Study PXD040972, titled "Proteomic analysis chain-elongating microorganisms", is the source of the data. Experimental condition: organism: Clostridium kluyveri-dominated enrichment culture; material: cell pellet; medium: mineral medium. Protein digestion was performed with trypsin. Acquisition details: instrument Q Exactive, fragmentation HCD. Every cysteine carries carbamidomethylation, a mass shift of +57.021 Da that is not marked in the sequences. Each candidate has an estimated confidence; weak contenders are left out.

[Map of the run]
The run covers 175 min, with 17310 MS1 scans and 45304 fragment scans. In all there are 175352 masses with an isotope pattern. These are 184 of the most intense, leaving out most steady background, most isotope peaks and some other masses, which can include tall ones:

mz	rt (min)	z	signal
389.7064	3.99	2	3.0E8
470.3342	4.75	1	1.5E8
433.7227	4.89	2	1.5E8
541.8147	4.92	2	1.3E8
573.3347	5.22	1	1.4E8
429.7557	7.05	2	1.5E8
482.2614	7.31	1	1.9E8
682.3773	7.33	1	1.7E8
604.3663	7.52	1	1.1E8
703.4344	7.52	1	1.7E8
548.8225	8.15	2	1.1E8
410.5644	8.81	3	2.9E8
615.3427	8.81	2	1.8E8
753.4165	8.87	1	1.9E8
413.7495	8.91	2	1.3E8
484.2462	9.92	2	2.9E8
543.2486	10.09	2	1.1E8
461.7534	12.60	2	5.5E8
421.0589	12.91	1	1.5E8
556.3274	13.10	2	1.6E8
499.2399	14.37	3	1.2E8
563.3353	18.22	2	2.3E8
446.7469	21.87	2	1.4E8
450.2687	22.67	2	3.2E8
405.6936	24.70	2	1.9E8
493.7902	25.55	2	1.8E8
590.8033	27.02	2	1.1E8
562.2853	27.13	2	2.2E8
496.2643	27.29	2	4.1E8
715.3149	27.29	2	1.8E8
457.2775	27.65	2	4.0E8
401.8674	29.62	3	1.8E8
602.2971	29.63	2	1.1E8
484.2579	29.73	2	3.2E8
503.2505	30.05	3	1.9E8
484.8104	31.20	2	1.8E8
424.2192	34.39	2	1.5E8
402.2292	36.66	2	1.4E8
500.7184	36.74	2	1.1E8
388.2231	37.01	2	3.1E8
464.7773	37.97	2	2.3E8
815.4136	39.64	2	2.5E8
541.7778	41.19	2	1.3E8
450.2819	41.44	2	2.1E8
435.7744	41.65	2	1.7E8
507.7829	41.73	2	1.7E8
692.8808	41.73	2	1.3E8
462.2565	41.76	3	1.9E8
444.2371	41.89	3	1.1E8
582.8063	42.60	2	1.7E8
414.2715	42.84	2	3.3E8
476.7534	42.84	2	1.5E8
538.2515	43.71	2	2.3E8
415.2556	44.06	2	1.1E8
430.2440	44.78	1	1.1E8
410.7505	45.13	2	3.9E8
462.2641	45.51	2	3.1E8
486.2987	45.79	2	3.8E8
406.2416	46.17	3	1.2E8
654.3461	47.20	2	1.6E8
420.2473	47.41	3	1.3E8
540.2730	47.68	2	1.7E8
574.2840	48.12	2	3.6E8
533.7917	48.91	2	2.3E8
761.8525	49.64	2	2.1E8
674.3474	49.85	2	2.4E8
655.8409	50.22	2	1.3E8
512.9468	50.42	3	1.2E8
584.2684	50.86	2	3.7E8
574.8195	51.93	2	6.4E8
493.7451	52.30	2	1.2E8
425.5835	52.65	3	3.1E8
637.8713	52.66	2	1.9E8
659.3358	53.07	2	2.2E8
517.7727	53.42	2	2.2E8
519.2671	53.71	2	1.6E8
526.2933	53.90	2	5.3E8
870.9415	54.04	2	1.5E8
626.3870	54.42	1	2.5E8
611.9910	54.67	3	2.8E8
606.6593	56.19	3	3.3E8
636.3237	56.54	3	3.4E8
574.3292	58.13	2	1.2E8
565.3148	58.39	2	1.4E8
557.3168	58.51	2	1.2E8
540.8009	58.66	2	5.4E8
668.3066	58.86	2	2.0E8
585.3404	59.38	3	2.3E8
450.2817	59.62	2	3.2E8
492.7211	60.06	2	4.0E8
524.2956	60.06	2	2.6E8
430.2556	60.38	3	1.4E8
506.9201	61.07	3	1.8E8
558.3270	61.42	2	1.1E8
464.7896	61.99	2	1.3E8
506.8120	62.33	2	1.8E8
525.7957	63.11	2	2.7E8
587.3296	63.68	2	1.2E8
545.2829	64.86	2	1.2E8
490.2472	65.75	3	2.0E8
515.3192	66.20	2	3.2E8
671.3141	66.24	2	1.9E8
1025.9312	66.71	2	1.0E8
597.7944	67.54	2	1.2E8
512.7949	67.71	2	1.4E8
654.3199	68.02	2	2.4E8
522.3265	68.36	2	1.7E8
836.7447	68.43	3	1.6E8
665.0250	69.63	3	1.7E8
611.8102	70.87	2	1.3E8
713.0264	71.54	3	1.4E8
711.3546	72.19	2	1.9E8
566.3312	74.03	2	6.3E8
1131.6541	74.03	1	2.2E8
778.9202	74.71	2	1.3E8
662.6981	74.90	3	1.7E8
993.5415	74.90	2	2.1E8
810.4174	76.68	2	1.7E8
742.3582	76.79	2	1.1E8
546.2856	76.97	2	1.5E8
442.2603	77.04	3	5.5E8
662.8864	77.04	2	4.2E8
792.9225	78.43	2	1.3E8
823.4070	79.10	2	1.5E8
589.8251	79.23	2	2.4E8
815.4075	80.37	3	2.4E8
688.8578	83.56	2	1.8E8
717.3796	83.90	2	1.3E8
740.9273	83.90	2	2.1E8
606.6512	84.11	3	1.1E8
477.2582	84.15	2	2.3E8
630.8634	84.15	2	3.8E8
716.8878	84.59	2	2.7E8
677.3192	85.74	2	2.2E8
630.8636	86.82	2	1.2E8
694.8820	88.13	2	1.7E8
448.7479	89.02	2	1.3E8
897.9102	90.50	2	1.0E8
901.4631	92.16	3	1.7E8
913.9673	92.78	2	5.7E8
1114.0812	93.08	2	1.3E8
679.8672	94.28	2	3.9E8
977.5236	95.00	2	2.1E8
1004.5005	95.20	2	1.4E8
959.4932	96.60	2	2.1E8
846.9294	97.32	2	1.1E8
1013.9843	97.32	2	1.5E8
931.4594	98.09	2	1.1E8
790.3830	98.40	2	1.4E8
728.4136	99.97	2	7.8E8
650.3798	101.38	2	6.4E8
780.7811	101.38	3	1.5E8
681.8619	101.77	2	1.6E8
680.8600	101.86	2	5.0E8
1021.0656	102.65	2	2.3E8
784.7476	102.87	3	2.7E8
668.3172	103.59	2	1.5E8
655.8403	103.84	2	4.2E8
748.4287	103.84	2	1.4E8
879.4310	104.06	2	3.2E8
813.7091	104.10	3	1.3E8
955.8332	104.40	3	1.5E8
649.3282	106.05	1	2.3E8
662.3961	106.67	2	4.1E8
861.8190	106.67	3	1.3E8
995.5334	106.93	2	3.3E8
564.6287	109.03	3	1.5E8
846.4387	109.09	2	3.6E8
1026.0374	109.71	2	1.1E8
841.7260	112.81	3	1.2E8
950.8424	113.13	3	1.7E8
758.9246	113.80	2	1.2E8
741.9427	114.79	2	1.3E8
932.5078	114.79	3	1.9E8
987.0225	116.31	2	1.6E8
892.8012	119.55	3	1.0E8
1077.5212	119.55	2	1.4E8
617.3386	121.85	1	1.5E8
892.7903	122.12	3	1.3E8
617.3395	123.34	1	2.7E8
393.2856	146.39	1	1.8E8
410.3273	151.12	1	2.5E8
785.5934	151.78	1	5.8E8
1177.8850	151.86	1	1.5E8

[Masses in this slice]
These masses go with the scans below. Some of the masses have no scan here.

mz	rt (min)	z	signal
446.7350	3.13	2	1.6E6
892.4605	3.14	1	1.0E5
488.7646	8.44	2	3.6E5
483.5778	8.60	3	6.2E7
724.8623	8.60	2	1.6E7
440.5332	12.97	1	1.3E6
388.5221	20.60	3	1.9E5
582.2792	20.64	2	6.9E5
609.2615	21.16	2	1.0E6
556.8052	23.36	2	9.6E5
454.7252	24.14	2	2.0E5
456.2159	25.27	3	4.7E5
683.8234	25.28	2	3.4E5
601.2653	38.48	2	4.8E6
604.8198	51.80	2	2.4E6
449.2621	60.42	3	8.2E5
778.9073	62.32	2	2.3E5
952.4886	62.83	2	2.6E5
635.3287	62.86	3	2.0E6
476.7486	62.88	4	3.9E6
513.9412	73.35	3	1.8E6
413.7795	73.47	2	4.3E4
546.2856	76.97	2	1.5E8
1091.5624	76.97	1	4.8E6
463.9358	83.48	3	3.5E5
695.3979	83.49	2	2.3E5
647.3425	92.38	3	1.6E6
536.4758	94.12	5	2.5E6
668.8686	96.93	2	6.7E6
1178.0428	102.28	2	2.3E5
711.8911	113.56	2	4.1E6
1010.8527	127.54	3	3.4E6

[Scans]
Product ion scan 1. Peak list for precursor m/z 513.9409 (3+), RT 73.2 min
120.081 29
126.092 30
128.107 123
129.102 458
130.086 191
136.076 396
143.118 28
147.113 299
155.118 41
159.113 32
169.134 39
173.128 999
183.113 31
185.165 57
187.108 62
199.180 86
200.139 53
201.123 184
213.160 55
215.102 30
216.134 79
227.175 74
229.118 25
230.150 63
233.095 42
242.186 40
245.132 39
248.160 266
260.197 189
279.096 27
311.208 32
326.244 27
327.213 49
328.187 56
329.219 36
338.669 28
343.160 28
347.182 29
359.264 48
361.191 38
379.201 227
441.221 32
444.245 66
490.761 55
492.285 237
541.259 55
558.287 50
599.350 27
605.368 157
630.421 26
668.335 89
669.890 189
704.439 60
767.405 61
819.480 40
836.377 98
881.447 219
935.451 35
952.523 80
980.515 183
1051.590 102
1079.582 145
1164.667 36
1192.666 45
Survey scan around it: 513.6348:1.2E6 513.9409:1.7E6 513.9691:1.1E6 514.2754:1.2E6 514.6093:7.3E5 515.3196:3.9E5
Explained peaks:
147.11  y1 +K
248.16  y2 +T
379.20  y3 +M
492.29  y4 +I
605.37  y5 +I
704.44  y6 +V
216.13  b2 +SK
329.22  b3 +L
444.25  b4 +D
558.29  b5 +N
836.38  b7 +YD
935.45  b8 +V
129.10  y1-H2O
130.09  y1-NH3
230.15  y2-H2O
361.19  y3-H2O
311.21  b3-H2O
541.26  b5-NH3
326.24  int(VII)
328.19  int(DVI)
343.16  int(LDN)
136.08  immonium Y
Suggested sequence: SKLDNYDVIIMTK (99%)

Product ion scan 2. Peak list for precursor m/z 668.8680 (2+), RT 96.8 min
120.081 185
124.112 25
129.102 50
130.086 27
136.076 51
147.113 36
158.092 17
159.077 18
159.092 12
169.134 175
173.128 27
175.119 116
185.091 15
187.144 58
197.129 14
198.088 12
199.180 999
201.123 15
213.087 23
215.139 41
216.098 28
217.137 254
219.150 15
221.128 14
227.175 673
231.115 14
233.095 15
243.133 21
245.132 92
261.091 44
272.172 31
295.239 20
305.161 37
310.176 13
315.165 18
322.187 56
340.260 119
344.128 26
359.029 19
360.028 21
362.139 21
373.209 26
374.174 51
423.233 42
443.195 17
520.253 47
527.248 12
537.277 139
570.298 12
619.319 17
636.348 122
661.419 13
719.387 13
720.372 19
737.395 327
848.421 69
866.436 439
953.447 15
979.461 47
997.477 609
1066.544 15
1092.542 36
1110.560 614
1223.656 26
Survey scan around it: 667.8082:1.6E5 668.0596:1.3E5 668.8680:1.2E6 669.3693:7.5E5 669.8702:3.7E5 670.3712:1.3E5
Explained peaks:
175.12  y1 +R
322.19  y2 +F
423.23  y3 +T
537.28  y4 +N
636.35  y5 +V
737.40  y6 +T
866.44  y7 +E
997.48  y8 +M
1110.56  y9 +I
1223.66  y10 +I
227.18  b2 +LI
340.26  b3 +I
158.09  y1-NH3
305.16  y2-NH3
520.25  y4-NH3
619.32  y5-NH3
719.39  y6-H2O
720.37  y6-NH3
848.42  y7-H2O
979.46  y8-H2O
1092.54  y9-H2O
199.18  a2
173.13  int(TV-CO)
198.09  int(NT-H2O)
201.12  int(TV)
216.10  int(NT)
217.14  int(IM-CO)
233.10  int(ME-CO)
245.13  int(IM)
261.09  int(ME)
315.17  int(TVN)
344.13  int(MET-H2O)
362.14  int(MET)
374.17  int(IME)
120.08  immonium F
Suggested sequence: LIIMETVNTFR (99%)

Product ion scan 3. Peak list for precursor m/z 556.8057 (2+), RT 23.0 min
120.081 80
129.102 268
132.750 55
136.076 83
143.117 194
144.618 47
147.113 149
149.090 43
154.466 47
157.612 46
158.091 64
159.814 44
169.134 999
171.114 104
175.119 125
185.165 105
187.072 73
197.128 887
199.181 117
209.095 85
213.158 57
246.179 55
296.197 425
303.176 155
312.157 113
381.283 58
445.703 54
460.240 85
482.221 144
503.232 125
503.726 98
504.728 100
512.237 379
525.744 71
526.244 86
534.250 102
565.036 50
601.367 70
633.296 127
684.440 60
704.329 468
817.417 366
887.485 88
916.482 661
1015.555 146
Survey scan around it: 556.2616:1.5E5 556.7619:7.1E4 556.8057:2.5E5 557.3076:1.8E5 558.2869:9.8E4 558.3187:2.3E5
Explained peaks:
175.12  y1 +R
303.18  y3 +GA
633.30  y6 +NSE
704.33  y7 +A
817.42  y8 +I
916.48  y9 +V
1015.56  y10 +V
197.13  b2 +PV
296.20  b3 +V
158.09  y1-NH3
169.13  a2
185.17  int(VI-CO)
187.07  int(EG)
213.16  int(VI)
Suggested sequence: PVVIANSEGAR (99%)

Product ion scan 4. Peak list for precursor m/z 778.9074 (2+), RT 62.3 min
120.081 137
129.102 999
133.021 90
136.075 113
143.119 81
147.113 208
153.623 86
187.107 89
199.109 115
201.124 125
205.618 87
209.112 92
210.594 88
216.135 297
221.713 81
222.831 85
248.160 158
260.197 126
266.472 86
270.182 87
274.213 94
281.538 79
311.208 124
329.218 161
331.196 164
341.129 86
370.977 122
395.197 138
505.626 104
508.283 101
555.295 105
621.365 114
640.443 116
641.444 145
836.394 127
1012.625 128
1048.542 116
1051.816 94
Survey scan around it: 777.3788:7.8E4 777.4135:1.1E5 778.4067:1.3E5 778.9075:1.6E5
Explained peaks:
147.11  y1 +K
248.16  y2 +T
395.20  y3 +M(+15.99)
508.28  y4 +I
621.37  y5 +I
216.14  b2 +SK
329.22  b3 +L
836.39  b7
1048.54  b9 +VI
129.10  y1-H2O
331.20  y3-CH4SO
199.11  b2-NH3
311.21  b3-H2O
136.08  immonium Y
Suggested sequence: SKLDNYDVIIM(+15.99)TK as its M+1 isotope (99%)

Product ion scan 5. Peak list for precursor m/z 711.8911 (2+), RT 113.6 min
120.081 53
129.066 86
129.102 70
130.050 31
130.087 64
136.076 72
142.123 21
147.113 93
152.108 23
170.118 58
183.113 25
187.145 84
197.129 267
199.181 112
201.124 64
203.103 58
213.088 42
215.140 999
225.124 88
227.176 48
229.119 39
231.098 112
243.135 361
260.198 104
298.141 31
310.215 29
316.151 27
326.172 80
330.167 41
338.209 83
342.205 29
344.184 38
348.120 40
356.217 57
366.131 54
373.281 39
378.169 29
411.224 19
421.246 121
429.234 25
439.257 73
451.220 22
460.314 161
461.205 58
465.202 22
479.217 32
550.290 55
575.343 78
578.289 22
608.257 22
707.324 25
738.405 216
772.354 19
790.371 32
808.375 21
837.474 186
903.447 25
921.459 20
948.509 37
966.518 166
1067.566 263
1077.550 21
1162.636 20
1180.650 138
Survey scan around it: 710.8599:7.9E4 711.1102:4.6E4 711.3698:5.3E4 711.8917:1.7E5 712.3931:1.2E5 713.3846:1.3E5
Explained peaks:
147.11  y1 +K
260.20  y2 +I
373.28  y3 +L
460.31  y4 +S
575.34  y5 +D
738.41  y6 +Y
837.47  y7 +V
966.52  y8 +E
1067.57  y9 +T
1180.65  y10 +L
243.14  b2 +EI
356.22  b3 +L
129.10  y1-H2O
130.09  y1-NH3
948.51  y8-H2O
1162.64  y10-H2O
225.12  b2-H2O
338.21  b3-H2O
439.26  b4-H2O
215.14  a2
183.11  int(SL-H2O)
199.18  int(IL-CO)
201.12  int(SL)
203.10  int(TE-CO)
213.09  int(TE-H2O)
227.18  int(IL)
229.12  int(EV)
231.10  int(TE)
298.14  int(DSL-H2O)
316.15  int(DSL)
326.17  int(LTE-H2O)
330.17  int(TEV)
344.18  int(LTE)
348.12  int(YDS-H2O)
366.13  int(YDS)
378.17  int(VYD)
429.23  int(DSLI)
465.20  int(VYDS)
479.22  int(YDSL)
136.08  immonium Y
Suggested sequence: EILTEVYDSLIK (99%)

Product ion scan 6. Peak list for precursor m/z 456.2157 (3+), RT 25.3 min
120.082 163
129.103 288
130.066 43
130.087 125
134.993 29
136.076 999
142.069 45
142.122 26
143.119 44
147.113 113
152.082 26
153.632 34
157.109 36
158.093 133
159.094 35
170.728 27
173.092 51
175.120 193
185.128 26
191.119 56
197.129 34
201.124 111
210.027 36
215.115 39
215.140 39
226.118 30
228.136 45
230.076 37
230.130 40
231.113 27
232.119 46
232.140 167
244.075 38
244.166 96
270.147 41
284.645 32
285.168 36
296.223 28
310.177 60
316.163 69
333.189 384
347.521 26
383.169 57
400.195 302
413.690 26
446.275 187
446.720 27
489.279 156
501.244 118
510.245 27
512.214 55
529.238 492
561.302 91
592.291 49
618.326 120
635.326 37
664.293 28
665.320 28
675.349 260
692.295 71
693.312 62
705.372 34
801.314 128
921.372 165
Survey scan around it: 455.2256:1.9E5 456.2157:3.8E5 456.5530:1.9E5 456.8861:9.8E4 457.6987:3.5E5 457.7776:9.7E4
Explained peaks:
175.12  y1 +R
232.14  y2 +G
333.19  y3 +T
446.28  y4 +I
561.30  y5 +D
618.33  y6 +G
675.35  y7 +G
285.17  b2 +RQ
400.20  b3 +D
529.24  b4 +E
692.30  b5 +Y
921.37  b8 +GGD
157.11  y1-H2O
158.09  y1-NH3
215.12  y2-NH3
316.16  y3-NH3
383.17  b3-NH3
512.21  b4-NH3
501.24  a4
197.13  int(IT-H2O)
215.14  int(IT)
230.08  int(GGD)
136.08  immonium Y
Suggested sequence: RQDEYGGDITGR (99%)

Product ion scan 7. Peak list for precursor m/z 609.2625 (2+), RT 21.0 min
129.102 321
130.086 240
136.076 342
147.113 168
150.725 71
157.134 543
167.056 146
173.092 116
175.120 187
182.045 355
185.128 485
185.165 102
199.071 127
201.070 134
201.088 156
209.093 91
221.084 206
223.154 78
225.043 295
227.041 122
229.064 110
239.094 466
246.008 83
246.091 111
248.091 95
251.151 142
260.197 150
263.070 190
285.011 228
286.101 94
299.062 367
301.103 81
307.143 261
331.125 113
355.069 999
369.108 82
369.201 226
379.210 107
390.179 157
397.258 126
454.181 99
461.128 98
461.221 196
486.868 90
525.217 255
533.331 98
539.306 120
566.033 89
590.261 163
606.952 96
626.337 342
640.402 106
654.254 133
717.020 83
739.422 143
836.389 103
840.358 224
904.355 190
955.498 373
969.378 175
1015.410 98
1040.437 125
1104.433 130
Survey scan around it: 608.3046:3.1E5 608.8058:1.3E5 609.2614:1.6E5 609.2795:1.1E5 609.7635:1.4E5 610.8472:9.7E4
Explained peaks:
147.11  y1 +K
307.14  y2 +C
454.18  y3 +M(+15.99)
525.22  y4 +A
654.25  y5 +E
904.36  y7 +SY
1104.43  y9 +AE
185.13  b2 +IA
129.10  y1-H2O
130.09  y1-NH3
390.18  y3-CH4SO
461.22  y4-CH4SO
590.26  y5-CH4SO
840.36  y7-CH4SO
1040.44  y9-CH4SO
157.13  a2
136.08  immonium Y
Suggested sequence: IAESYEAM(+15.99)CK (99%)

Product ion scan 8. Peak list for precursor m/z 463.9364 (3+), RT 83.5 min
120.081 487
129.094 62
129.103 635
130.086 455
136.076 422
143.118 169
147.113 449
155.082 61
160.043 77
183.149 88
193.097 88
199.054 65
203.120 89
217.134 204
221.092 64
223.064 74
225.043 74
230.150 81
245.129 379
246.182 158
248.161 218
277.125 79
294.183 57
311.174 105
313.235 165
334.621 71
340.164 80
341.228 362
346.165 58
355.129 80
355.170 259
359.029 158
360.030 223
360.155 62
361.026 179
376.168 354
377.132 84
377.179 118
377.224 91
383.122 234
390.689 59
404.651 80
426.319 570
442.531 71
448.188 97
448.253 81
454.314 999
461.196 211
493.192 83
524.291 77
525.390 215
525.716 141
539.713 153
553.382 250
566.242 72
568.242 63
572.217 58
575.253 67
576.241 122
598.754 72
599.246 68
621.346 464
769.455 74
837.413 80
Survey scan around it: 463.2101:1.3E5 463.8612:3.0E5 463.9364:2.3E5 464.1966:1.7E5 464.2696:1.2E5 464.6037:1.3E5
Explained peaks:
147.11  y1 +K
246.18  y2 +V
377.22  y3 +M
524.29  y4 +F
621.35  y5 +P
311.17  y5^2+
837.41  y7 +TD
341.23  b3 +RAL
454.31  b4 +I
553.38  b5 +V
769.46  b7 +TD
129.10  y1-H2O
130.09  y1-NH3
313.24  a3
426.32  a4
525.39  a5
360.16  int(DPF)
376.17  int(PFM)
120.08  immonium F
Suggested sequence: RALIVTDPFMVK (99%)

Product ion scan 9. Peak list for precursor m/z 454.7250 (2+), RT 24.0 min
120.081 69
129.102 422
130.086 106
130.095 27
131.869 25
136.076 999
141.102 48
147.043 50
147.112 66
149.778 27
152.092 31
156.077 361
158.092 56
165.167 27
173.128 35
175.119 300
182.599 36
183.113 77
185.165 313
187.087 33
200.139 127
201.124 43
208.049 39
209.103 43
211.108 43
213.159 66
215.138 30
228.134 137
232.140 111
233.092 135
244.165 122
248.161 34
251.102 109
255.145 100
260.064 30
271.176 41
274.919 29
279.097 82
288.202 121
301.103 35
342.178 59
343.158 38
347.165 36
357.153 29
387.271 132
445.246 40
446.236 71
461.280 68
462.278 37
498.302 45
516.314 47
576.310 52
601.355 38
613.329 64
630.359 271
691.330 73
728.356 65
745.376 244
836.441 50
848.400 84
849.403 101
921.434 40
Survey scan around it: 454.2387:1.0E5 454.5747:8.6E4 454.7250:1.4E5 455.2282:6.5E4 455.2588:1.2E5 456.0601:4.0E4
Explained peaks:
175.12  y1 +R
288.20  y2 +I
387.27  y3 +V
516.31  y4 +E
630.36  y5 +N
745.38  y6 +D
279.10  b2 +YD
158.09  y1-NH3
271.18  y2-NH3
498.30  y4-H2O
613.33  y5-NH3
728.36  y6-NH3
251.10  a2
185.17  int(VI-CO)
213.16  int(VI)
136.08  immonium Y
Suggested sequence: YDNEVIR (99%)

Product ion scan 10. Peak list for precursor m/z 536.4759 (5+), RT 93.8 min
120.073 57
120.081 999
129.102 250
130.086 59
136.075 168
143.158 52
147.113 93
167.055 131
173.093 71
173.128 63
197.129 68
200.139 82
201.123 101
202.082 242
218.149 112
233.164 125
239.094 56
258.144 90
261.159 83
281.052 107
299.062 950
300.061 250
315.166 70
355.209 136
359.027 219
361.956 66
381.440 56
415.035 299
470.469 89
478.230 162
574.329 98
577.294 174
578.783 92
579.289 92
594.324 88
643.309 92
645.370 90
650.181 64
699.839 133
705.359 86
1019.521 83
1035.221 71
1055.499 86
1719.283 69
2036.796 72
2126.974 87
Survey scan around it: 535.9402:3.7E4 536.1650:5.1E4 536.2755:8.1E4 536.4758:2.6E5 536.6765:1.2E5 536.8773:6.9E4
Explained peaks:
147.11  y1 +K
218.15  y2 +A
355.21  y3 +H
1055.50  y9
578.78  y10^2+ +T
643.31  y11^2+ +E
699.84  y12^2+ +L
258.14  b2 +KE
315.17  b3 +G
478.23  b4 +Y
577.29  b5 +V
705.36  b6 +Q
1019.52  b9 +ISN
129.10  y1-H2O
130.09  y1-NH3
200.14  y2-H2O
201.12  y2-NH3
173.09  int(TA)
202.08  int(SN)
233.16  int(IF-CO)
261.16  int(IF)
120.08  immonium F
136.08  immonium Y
579.29  y10^2+ iso1
Suggested sequence: KEGYVQISNIFLETAENEKEHAK as its M+1 isotope (99%)

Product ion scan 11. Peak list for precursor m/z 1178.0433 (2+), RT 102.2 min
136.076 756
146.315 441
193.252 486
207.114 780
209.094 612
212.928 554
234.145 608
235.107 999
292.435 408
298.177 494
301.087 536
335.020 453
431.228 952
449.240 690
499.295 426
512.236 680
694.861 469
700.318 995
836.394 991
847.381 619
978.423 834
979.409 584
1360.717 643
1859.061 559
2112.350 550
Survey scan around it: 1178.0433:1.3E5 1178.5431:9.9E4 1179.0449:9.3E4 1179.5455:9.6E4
Explained peaks:
234.15  y2 +SK
512.24  y4 +YD
700.32  y6 +ST
847.38  y7 +F
978.42  y8 +M
235.11  b2 +AY
449.24  b4 +LT
431.23  b4-H2O
207.11  a2
136.08  immonium Y
Suggested sequence: AYLTITNNTN(+0.98)GNVMFSTYDSK (45%); AYLTITNN(+0.98)TNGNVMFSTYDSK (20%); AYLTITN(+0.98)NTNGNVMFSTYDSK (15%); AYLTITNNTNGN(+0.98)VMFSTYDSK (10%)

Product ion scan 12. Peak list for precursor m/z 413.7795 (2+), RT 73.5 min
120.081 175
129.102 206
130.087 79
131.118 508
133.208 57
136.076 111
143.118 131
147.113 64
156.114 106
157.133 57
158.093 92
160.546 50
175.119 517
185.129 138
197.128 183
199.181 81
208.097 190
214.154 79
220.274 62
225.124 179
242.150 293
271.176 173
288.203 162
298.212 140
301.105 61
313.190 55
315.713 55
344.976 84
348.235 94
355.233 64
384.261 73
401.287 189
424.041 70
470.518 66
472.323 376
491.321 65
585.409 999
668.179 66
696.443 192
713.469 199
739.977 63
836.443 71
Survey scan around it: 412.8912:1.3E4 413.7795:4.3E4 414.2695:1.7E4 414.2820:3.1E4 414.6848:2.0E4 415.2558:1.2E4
Explained peaks:
175.12  y1 +R
288.20  y2 +L
401.29  y3 +L
472.32  y4 +A
585.41  y5 +L
713.47  y6 +Q
242.15  b2 +LQ
355.23  b3 +L
158.09  y1-NH3
271.18  y2-NH3
384.26  y3-NH3
696.44  y6-NH3
225.12  b2-NH3
214.15  a2
157.13  int(LA-CO)
185.13  int(LA)
298.21  int(LAL)
Suggested sequence: LQLALLR (99%)

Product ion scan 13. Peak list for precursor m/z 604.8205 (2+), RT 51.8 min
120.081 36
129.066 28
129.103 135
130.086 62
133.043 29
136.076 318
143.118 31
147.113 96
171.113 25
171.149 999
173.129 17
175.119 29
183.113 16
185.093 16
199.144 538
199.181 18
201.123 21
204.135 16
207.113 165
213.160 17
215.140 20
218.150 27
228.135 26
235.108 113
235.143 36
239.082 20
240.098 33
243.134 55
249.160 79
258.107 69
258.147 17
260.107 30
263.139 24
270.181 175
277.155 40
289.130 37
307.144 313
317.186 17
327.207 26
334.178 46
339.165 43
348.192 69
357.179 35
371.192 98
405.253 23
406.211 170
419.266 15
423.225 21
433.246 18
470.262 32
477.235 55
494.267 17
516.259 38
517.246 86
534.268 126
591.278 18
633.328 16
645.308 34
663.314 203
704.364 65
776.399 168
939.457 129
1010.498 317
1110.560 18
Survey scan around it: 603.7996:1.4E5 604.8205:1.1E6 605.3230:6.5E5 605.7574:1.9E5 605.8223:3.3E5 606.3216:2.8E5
Explained peaks:
147.11  y1 +K
307.14  y2 +C
406.21  y3 +V
534.27  y4 +Q
663.31  y5 +E
776.40  y6 +I
939.46  y7 +Y
1010.50  y8 +A
199.14  b2 +VV
270.18  b3 +A
433.25  b4 +Y
129.10  y1-H2O
130.09  y1-NH3
516.26  y4-H2O
517.25  y4-NH3
645.31  y5-H2O
171.15  a2
405.25  a4
143.12  int(VA-CO)
171.11  int(VA)
207.11  int(AY-CO)
215.14  int(IE-CO)
228.14  int(QV)
235.11  int(AY)
240.10  int(EQ-H2O)
243.13  int(IE)
249.16  int(YI-CO)
258.11  int(EQ)
260.11  int(VC)
277.16  int(YI)
334.18  int(VAY)
339.17  int(EQV-H2O)
348.19  int(AYI)
357.18  int(EQV)
371.19  int(IEQ)
470.26  int(IEQV)
477.24  int(AYIE)
133.04  immonium C(cam)
136.08  immonium Y
Suggested sequence: VVAYIEQVCK (99%)

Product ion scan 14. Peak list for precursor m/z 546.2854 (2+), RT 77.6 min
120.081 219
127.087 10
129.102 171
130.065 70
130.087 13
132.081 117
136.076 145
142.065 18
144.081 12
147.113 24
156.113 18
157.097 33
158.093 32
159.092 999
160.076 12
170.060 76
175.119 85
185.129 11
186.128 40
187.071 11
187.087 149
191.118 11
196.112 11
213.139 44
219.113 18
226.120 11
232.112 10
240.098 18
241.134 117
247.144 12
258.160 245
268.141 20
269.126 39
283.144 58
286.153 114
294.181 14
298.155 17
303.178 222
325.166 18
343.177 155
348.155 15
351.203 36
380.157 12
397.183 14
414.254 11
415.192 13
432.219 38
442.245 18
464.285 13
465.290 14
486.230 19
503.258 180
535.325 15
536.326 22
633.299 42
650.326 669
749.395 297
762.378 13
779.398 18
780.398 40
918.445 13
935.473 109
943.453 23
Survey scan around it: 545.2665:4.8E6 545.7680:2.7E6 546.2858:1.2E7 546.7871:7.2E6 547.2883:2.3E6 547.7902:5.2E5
Explained peaks:
175.12  y1 +R
303.18  y2 +Q
432.22  y3 +E
503.26  y4 +A
650.33  y5 +F
749.40  y6 +V
935.47  y7 +W
157.10  b2 +GV
343.18  b3 +W
442.25  b4 +V
158.09  y1-NH3
286.15  y2-NH3
415.19  y3-NH3
486.23  y4-NH3
633.30  y5-NH3
918.45  y7-NH3
325.17  b3-H2O
129.10  a2
191.12  int(FA-CO)
219.11  int(FA)
247.14  int(VF)
348.16  int(FAE)
120.08  immonium F
159.09  immonium W
Suggested sequence: GVWVFAEQR (99%)

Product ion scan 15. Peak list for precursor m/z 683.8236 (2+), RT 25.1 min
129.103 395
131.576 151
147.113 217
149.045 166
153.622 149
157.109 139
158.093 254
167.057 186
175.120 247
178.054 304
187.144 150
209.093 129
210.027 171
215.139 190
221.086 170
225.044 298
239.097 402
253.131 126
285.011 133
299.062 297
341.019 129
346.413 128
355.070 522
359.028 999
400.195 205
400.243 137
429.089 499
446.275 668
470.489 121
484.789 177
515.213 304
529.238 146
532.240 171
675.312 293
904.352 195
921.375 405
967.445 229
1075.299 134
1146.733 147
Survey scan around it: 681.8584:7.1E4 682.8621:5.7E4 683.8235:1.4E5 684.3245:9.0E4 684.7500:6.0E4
Same neutral mass as scan 6, in a different charge state and at about the same time. The peaks in common include scan 6's b3, b4, b8, y1 and y4.
Explained peaks:
175.12  y1 +R
446.28  y4 +ITG
967.45  y9
400.20  b3 +RQD
529.24  b4 +E
921.38  b8
157.11  y1-H2O
158.09  y1-NH3
904.35  b8-NH3
675.31  parent-NH3^2+
Suggested sequence: RQDEYGGDITGR (90%)

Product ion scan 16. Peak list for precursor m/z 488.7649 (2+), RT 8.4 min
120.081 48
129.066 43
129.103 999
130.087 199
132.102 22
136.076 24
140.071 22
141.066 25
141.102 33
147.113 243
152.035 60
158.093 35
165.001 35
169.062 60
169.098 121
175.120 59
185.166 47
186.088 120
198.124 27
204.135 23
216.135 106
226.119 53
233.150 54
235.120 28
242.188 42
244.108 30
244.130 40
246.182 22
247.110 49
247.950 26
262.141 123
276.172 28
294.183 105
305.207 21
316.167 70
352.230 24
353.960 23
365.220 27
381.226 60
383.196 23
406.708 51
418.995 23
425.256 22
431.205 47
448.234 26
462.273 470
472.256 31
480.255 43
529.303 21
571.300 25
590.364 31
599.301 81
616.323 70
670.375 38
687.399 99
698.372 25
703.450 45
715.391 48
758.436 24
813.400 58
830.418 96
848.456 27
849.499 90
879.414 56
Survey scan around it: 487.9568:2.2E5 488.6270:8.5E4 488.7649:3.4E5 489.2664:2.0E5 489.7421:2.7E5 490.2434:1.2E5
Explained peaks:
147.11  y1 +K
262.14  y2 +D
529.30  y5 +PAV
448.23  b3 +QYR
616.32  b5 +PA
715.39  b6 +V
830.42  b7 +D
129.10  y1-H2O
130.09  y1-NH3
244.13  y2-H2O
431.21  b3-NH3
599.30  b5-NH3
698.37  b6-NH3
813.40  b7-NH3
406.71  b7-H2O^2+
687.40  a6
480.26  parent-NH3^2+
383.20  int(PAVD)
136.08  immonium Y
Suggested sequence: QYRPAVDK (99%)

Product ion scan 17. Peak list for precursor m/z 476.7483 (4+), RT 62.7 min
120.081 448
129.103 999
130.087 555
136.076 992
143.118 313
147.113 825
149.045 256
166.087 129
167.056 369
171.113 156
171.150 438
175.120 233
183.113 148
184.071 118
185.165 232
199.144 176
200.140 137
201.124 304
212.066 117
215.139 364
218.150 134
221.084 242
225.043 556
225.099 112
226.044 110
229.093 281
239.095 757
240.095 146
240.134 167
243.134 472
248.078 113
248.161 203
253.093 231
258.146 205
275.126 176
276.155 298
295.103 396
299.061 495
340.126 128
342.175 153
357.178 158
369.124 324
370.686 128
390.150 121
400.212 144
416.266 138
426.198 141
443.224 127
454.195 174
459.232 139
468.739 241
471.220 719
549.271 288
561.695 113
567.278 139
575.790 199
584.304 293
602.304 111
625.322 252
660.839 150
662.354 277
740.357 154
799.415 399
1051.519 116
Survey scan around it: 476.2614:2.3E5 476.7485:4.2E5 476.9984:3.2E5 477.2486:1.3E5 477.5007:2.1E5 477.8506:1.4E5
Explained peaks:
147.11  y1 +K
276.16  y2 +E
549.27  y4 +CI
662.35  y5 +I
799.42  y6 +H
400.21  y6^2+
468.74  y7^2+ +H
575.79  y9^2+ +VD
625.32  y10^2+ +V
660.84  y11^2+ +A
243.13  b2 +LE
357.18  b3 +N
471.22  b4 +N
584.30  b5 +L
129.10  y1-H2O
130.09  y1-NH3
258.15  y2-H2O
454.20  b4-NH3
567.28  b5-NH3
215.14  a2
443.22  a4
342.18  int(NNL)
390.15  int(DHH)
Suggested sequence: LENNLAVVDHHICIEK (99%)

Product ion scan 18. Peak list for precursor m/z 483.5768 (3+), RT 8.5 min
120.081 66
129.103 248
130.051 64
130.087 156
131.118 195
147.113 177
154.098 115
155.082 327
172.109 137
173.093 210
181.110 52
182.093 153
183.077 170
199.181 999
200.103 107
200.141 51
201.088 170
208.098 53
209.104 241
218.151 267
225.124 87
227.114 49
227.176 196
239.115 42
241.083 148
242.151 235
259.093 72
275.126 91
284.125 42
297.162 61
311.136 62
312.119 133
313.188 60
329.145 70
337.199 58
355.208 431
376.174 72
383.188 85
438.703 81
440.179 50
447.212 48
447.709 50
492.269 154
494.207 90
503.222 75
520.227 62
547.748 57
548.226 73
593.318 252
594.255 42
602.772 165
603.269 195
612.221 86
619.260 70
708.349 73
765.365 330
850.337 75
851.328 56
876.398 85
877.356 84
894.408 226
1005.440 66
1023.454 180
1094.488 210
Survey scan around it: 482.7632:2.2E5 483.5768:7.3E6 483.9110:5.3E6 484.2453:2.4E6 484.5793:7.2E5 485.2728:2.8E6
Explained peaks:
147.11  y1 +K
218.15  y2 +A
355.21  y3 +H
492.27  y4 +H
593.32  y5 +T
297.16  y5^2+
708.35  y6 +D
765.37  y7 +G
383.19  y7^2+
894.41  y8 +E
447.71  y8^2+
1023.45  y9 +E
1094.49  y10 +A
547.75  y10^2+
227.18  b2 +IL
129.10  y1-H2O
130.09  y1-NH3
200.14  y2-H2O
337.20  y3-H2O
876.40  y8-H2O
438.70  y8-H2O^2+
1005.44  y9-H2O
503.22  y9-H2O^2+
602.77  y11-H2O^2+
603.27  y11-NH3^2+
199.18  a2
172.11  int(QA-CO)
173.09  int(AE-CO)
181.11  int(HA-CO)
183.08  int(AE-H2O)
200.10  int(QA)
201.09  int(AE)
209.10  int(HA)
239.12  int(TH)
241.08  int(EE-H2O)
242.15  int(LQ)
259.09  int(EE)
275.13  int(HH)
311.14  int(QAE-H2O)
313.19  int(LQA)
329.15  int(QAE)
376.17  int(THH)
447.21  int(THHA)
Suggested sequence: ILQAEEGDTHHAK (99%)

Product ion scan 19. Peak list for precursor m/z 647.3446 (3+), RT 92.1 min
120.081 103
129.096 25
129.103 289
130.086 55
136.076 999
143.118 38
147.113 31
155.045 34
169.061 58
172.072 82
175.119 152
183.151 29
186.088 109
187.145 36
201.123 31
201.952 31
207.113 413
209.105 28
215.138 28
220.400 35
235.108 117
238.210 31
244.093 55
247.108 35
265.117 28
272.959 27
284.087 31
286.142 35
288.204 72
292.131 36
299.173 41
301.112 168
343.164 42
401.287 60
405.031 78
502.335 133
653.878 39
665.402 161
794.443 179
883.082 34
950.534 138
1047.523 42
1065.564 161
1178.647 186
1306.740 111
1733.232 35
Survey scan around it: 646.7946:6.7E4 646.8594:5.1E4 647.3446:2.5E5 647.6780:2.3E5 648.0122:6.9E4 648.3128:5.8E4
Explained peaks:
175.12  y1 +R
288.20  y2 +L
401.29  y3 +I
502.34  y4 +T
665.40  y5 +Y
794.44  y6 +E
950.53  y8 +GV
1065.56  y9 +D
1178.65  y10 +I
1306.74  y11 +K
653.88  y11^2+
235.11  b2 +YA
292.13  b3 +G
1047.52  b10
207.11  a2
172.07  int(GN)
187.15  int(TI-CO)
215.14  int(TI)
244.09  int(NE)
247.11  int(YT-H2O)
265.12  int(YT)
286.14  int(IDG)
343.16  int(NEV)
136.08  immonium Y
Suggested sequence: YAGNEVKIDGVEYTILR (99%)

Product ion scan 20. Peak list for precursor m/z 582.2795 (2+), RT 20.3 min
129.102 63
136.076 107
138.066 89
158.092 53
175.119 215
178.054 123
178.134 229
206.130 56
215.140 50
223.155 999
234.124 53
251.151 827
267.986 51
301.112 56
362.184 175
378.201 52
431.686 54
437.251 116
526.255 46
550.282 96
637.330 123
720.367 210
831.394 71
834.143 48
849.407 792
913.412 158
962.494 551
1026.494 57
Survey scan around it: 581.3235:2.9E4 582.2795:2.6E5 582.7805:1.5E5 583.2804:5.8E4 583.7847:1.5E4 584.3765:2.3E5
Explained peaks:
175.12  y1 +R
437.25  y3 +YV
637.33  y5 +AE
913.41  y7 +EM(+15.99)
1026.49  y8 +L
251.15  b2 +HL
158.09  y1-NH3
720.37  y6-CH4SO
849.41  y7-CH4SO
962.49  y8-CH4SO
362.18  b3-H2O
223.16  a2
550.28  parent-CH4SO^2+
136.08  immonium Y
Suggested sequence: HLEM(+15.99)AEYVR (99%)

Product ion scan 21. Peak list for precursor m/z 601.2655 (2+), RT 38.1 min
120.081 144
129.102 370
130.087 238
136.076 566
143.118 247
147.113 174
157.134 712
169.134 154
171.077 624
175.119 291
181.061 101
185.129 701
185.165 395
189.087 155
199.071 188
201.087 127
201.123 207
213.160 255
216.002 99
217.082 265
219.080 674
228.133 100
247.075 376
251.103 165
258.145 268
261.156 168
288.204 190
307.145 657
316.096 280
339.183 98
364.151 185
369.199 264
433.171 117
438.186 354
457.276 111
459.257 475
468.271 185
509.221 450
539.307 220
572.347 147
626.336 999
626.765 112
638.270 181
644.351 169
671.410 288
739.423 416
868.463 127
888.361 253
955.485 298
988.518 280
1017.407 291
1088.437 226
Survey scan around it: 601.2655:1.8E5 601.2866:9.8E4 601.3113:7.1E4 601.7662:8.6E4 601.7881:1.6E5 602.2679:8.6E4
Relative to scan 7, the neutral mass is about 15.99 Da lighter. Shared peaks include scan 7's b2, y1 and y2. Shifted by that mass: scan 7's y3 to 438.19, y4 to 509.22, y5 to 638.27, y7 to 888.36, y9 to 1088.44.
Explained peaks:
147.11  y1 +K
307.15  y2 +C
438.19  y3 +M
509.22  y4 +A
638.27  y5 +E
888.36  y7 +SY
1017.41  y8 +E
1088.44  y9 +A
185.13  b2 +IA
129.10  y1-H2O
130.09  y1-NH3
157.13  a2
364.15  int(YEA)
136.08  immonium Y
Suggested sequence: IAESYEAMCK (99%)

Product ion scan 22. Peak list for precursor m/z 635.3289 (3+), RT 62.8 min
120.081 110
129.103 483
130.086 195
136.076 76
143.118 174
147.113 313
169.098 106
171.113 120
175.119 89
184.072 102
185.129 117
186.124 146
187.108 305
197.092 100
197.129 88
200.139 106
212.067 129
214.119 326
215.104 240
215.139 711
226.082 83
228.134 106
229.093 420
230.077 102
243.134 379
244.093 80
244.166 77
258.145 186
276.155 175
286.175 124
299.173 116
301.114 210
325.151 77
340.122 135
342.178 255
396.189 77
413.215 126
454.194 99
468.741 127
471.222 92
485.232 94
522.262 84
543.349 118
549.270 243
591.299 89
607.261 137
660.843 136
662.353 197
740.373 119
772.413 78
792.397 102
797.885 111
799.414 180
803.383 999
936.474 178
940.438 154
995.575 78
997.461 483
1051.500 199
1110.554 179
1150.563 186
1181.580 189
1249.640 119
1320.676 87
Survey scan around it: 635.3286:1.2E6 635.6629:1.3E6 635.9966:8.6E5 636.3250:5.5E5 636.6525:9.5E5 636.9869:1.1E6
Same neutral mass as scan 17, in a different charge state and at about the same time. The peaks in common include scan 17's b4, y1, y2, y4, y5, y6, y7^2+ and y11^2+.
Explained peaks:
147.11  y1 +K
276.16  y2 +E
549.27  y4 +CI
662.35  y5 +I
799.41  y6 +H
936.47  y7 +H
468.74  y7^2+
1051.50  y8 +D
1150.56  y9 +V
1249.64  y10 +V
1320.68  y11 +A
660.84  y11^2+
243.13  b2 +LE
471.22  b4 +NN
129.10  y1-H2O
130.09  y1-NH3
258.15  y2-H2O
454.19  b4-NH3
215.14  a2
299.17  int(NLA)
342.18  int(NNL)
413.22  int(NNLA)
Suggested sequence: LENNLAVVDHHICIEK (99%)

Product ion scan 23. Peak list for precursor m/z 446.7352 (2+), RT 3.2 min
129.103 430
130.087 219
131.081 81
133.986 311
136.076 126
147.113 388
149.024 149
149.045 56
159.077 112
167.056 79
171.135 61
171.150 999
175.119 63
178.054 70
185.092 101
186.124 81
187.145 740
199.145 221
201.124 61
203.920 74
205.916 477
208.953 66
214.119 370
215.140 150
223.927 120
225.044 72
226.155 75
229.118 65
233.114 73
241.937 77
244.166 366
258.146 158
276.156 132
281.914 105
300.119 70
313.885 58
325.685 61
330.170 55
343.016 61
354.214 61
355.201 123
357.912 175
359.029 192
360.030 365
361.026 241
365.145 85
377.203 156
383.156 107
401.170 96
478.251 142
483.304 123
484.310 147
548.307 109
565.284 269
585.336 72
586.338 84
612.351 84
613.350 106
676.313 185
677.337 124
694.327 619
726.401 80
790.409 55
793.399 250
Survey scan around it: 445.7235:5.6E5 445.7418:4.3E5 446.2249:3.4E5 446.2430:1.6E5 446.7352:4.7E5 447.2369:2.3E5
Explained peaks:
147.11  y1 +K
276.16  y2 +E
377.20  y3 +T
478.25  y4 +T
565.28  y5 +S
694.33  y6 +E
793.40  y7 +V
199.15  b2 +VV
129.10  y1-H2O
130.09  y1-NH3
258.15  y2-H2O
676.31  y6-H2O
171.15  a2
Suggested sequence: VVESTTEK (99%)

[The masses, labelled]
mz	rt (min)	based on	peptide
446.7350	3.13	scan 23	VVESTTEK
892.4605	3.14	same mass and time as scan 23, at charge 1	VVESTTEK
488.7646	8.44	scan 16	QYRPAVDK
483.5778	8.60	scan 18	ILQAEEGDTHHAK
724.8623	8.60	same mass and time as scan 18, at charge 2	ILQAEEGDTHHAK
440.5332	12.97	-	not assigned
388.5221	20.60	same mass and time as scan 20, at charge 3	HLEM(+15.99)AEYVR
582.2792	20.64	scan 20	HLEM(+15.99)AEYVR
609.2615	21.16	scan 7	IAESYEAM(+15.99)CK
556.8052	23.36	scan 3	PVVIANSEGAR
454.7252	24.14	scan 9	YDNEVIR
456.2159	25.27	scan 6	RQDEYGGDITGR
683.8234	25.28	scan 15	RQDEYGGDITGR
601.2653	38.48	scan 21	IAESYEAMCK
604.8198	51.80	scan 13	VVAYIEQVCK
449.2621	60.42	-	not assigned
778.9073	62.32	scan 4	SKLDNYDVIIM(+15.99)TK as its M+1 isotope
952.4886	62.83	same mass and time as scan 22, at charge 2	LENNLAVVDHHICIEK
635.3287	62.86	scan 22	LENNLAVVDHHICIEK
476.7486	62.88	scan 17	LENNLAVVDHHICIEK
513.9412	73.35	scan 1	SKLDNYDVIIMTK
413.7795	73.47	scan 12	LQLALLR
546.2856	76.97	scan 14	GVWVFAEQR
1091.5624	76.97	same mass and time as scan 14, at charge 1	GVWVFAEQR
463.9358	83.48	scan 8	RALIVTDPFMVK
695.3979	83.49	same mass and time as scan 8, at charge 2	RALIVTDPFMVK
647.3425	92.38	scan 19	YAGNEVKIDGVEYTILR
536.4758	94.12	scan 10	KEGYVQISNIFLETAENEKEHAK as its M+1 isotope
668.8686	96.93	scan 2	LIIMETVNTFR
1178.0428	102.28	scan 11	AYLTITNNTN(+0.98)GNVMFSTYDSK (uncertain)
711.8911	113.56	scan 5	EILTEVYDSLIK
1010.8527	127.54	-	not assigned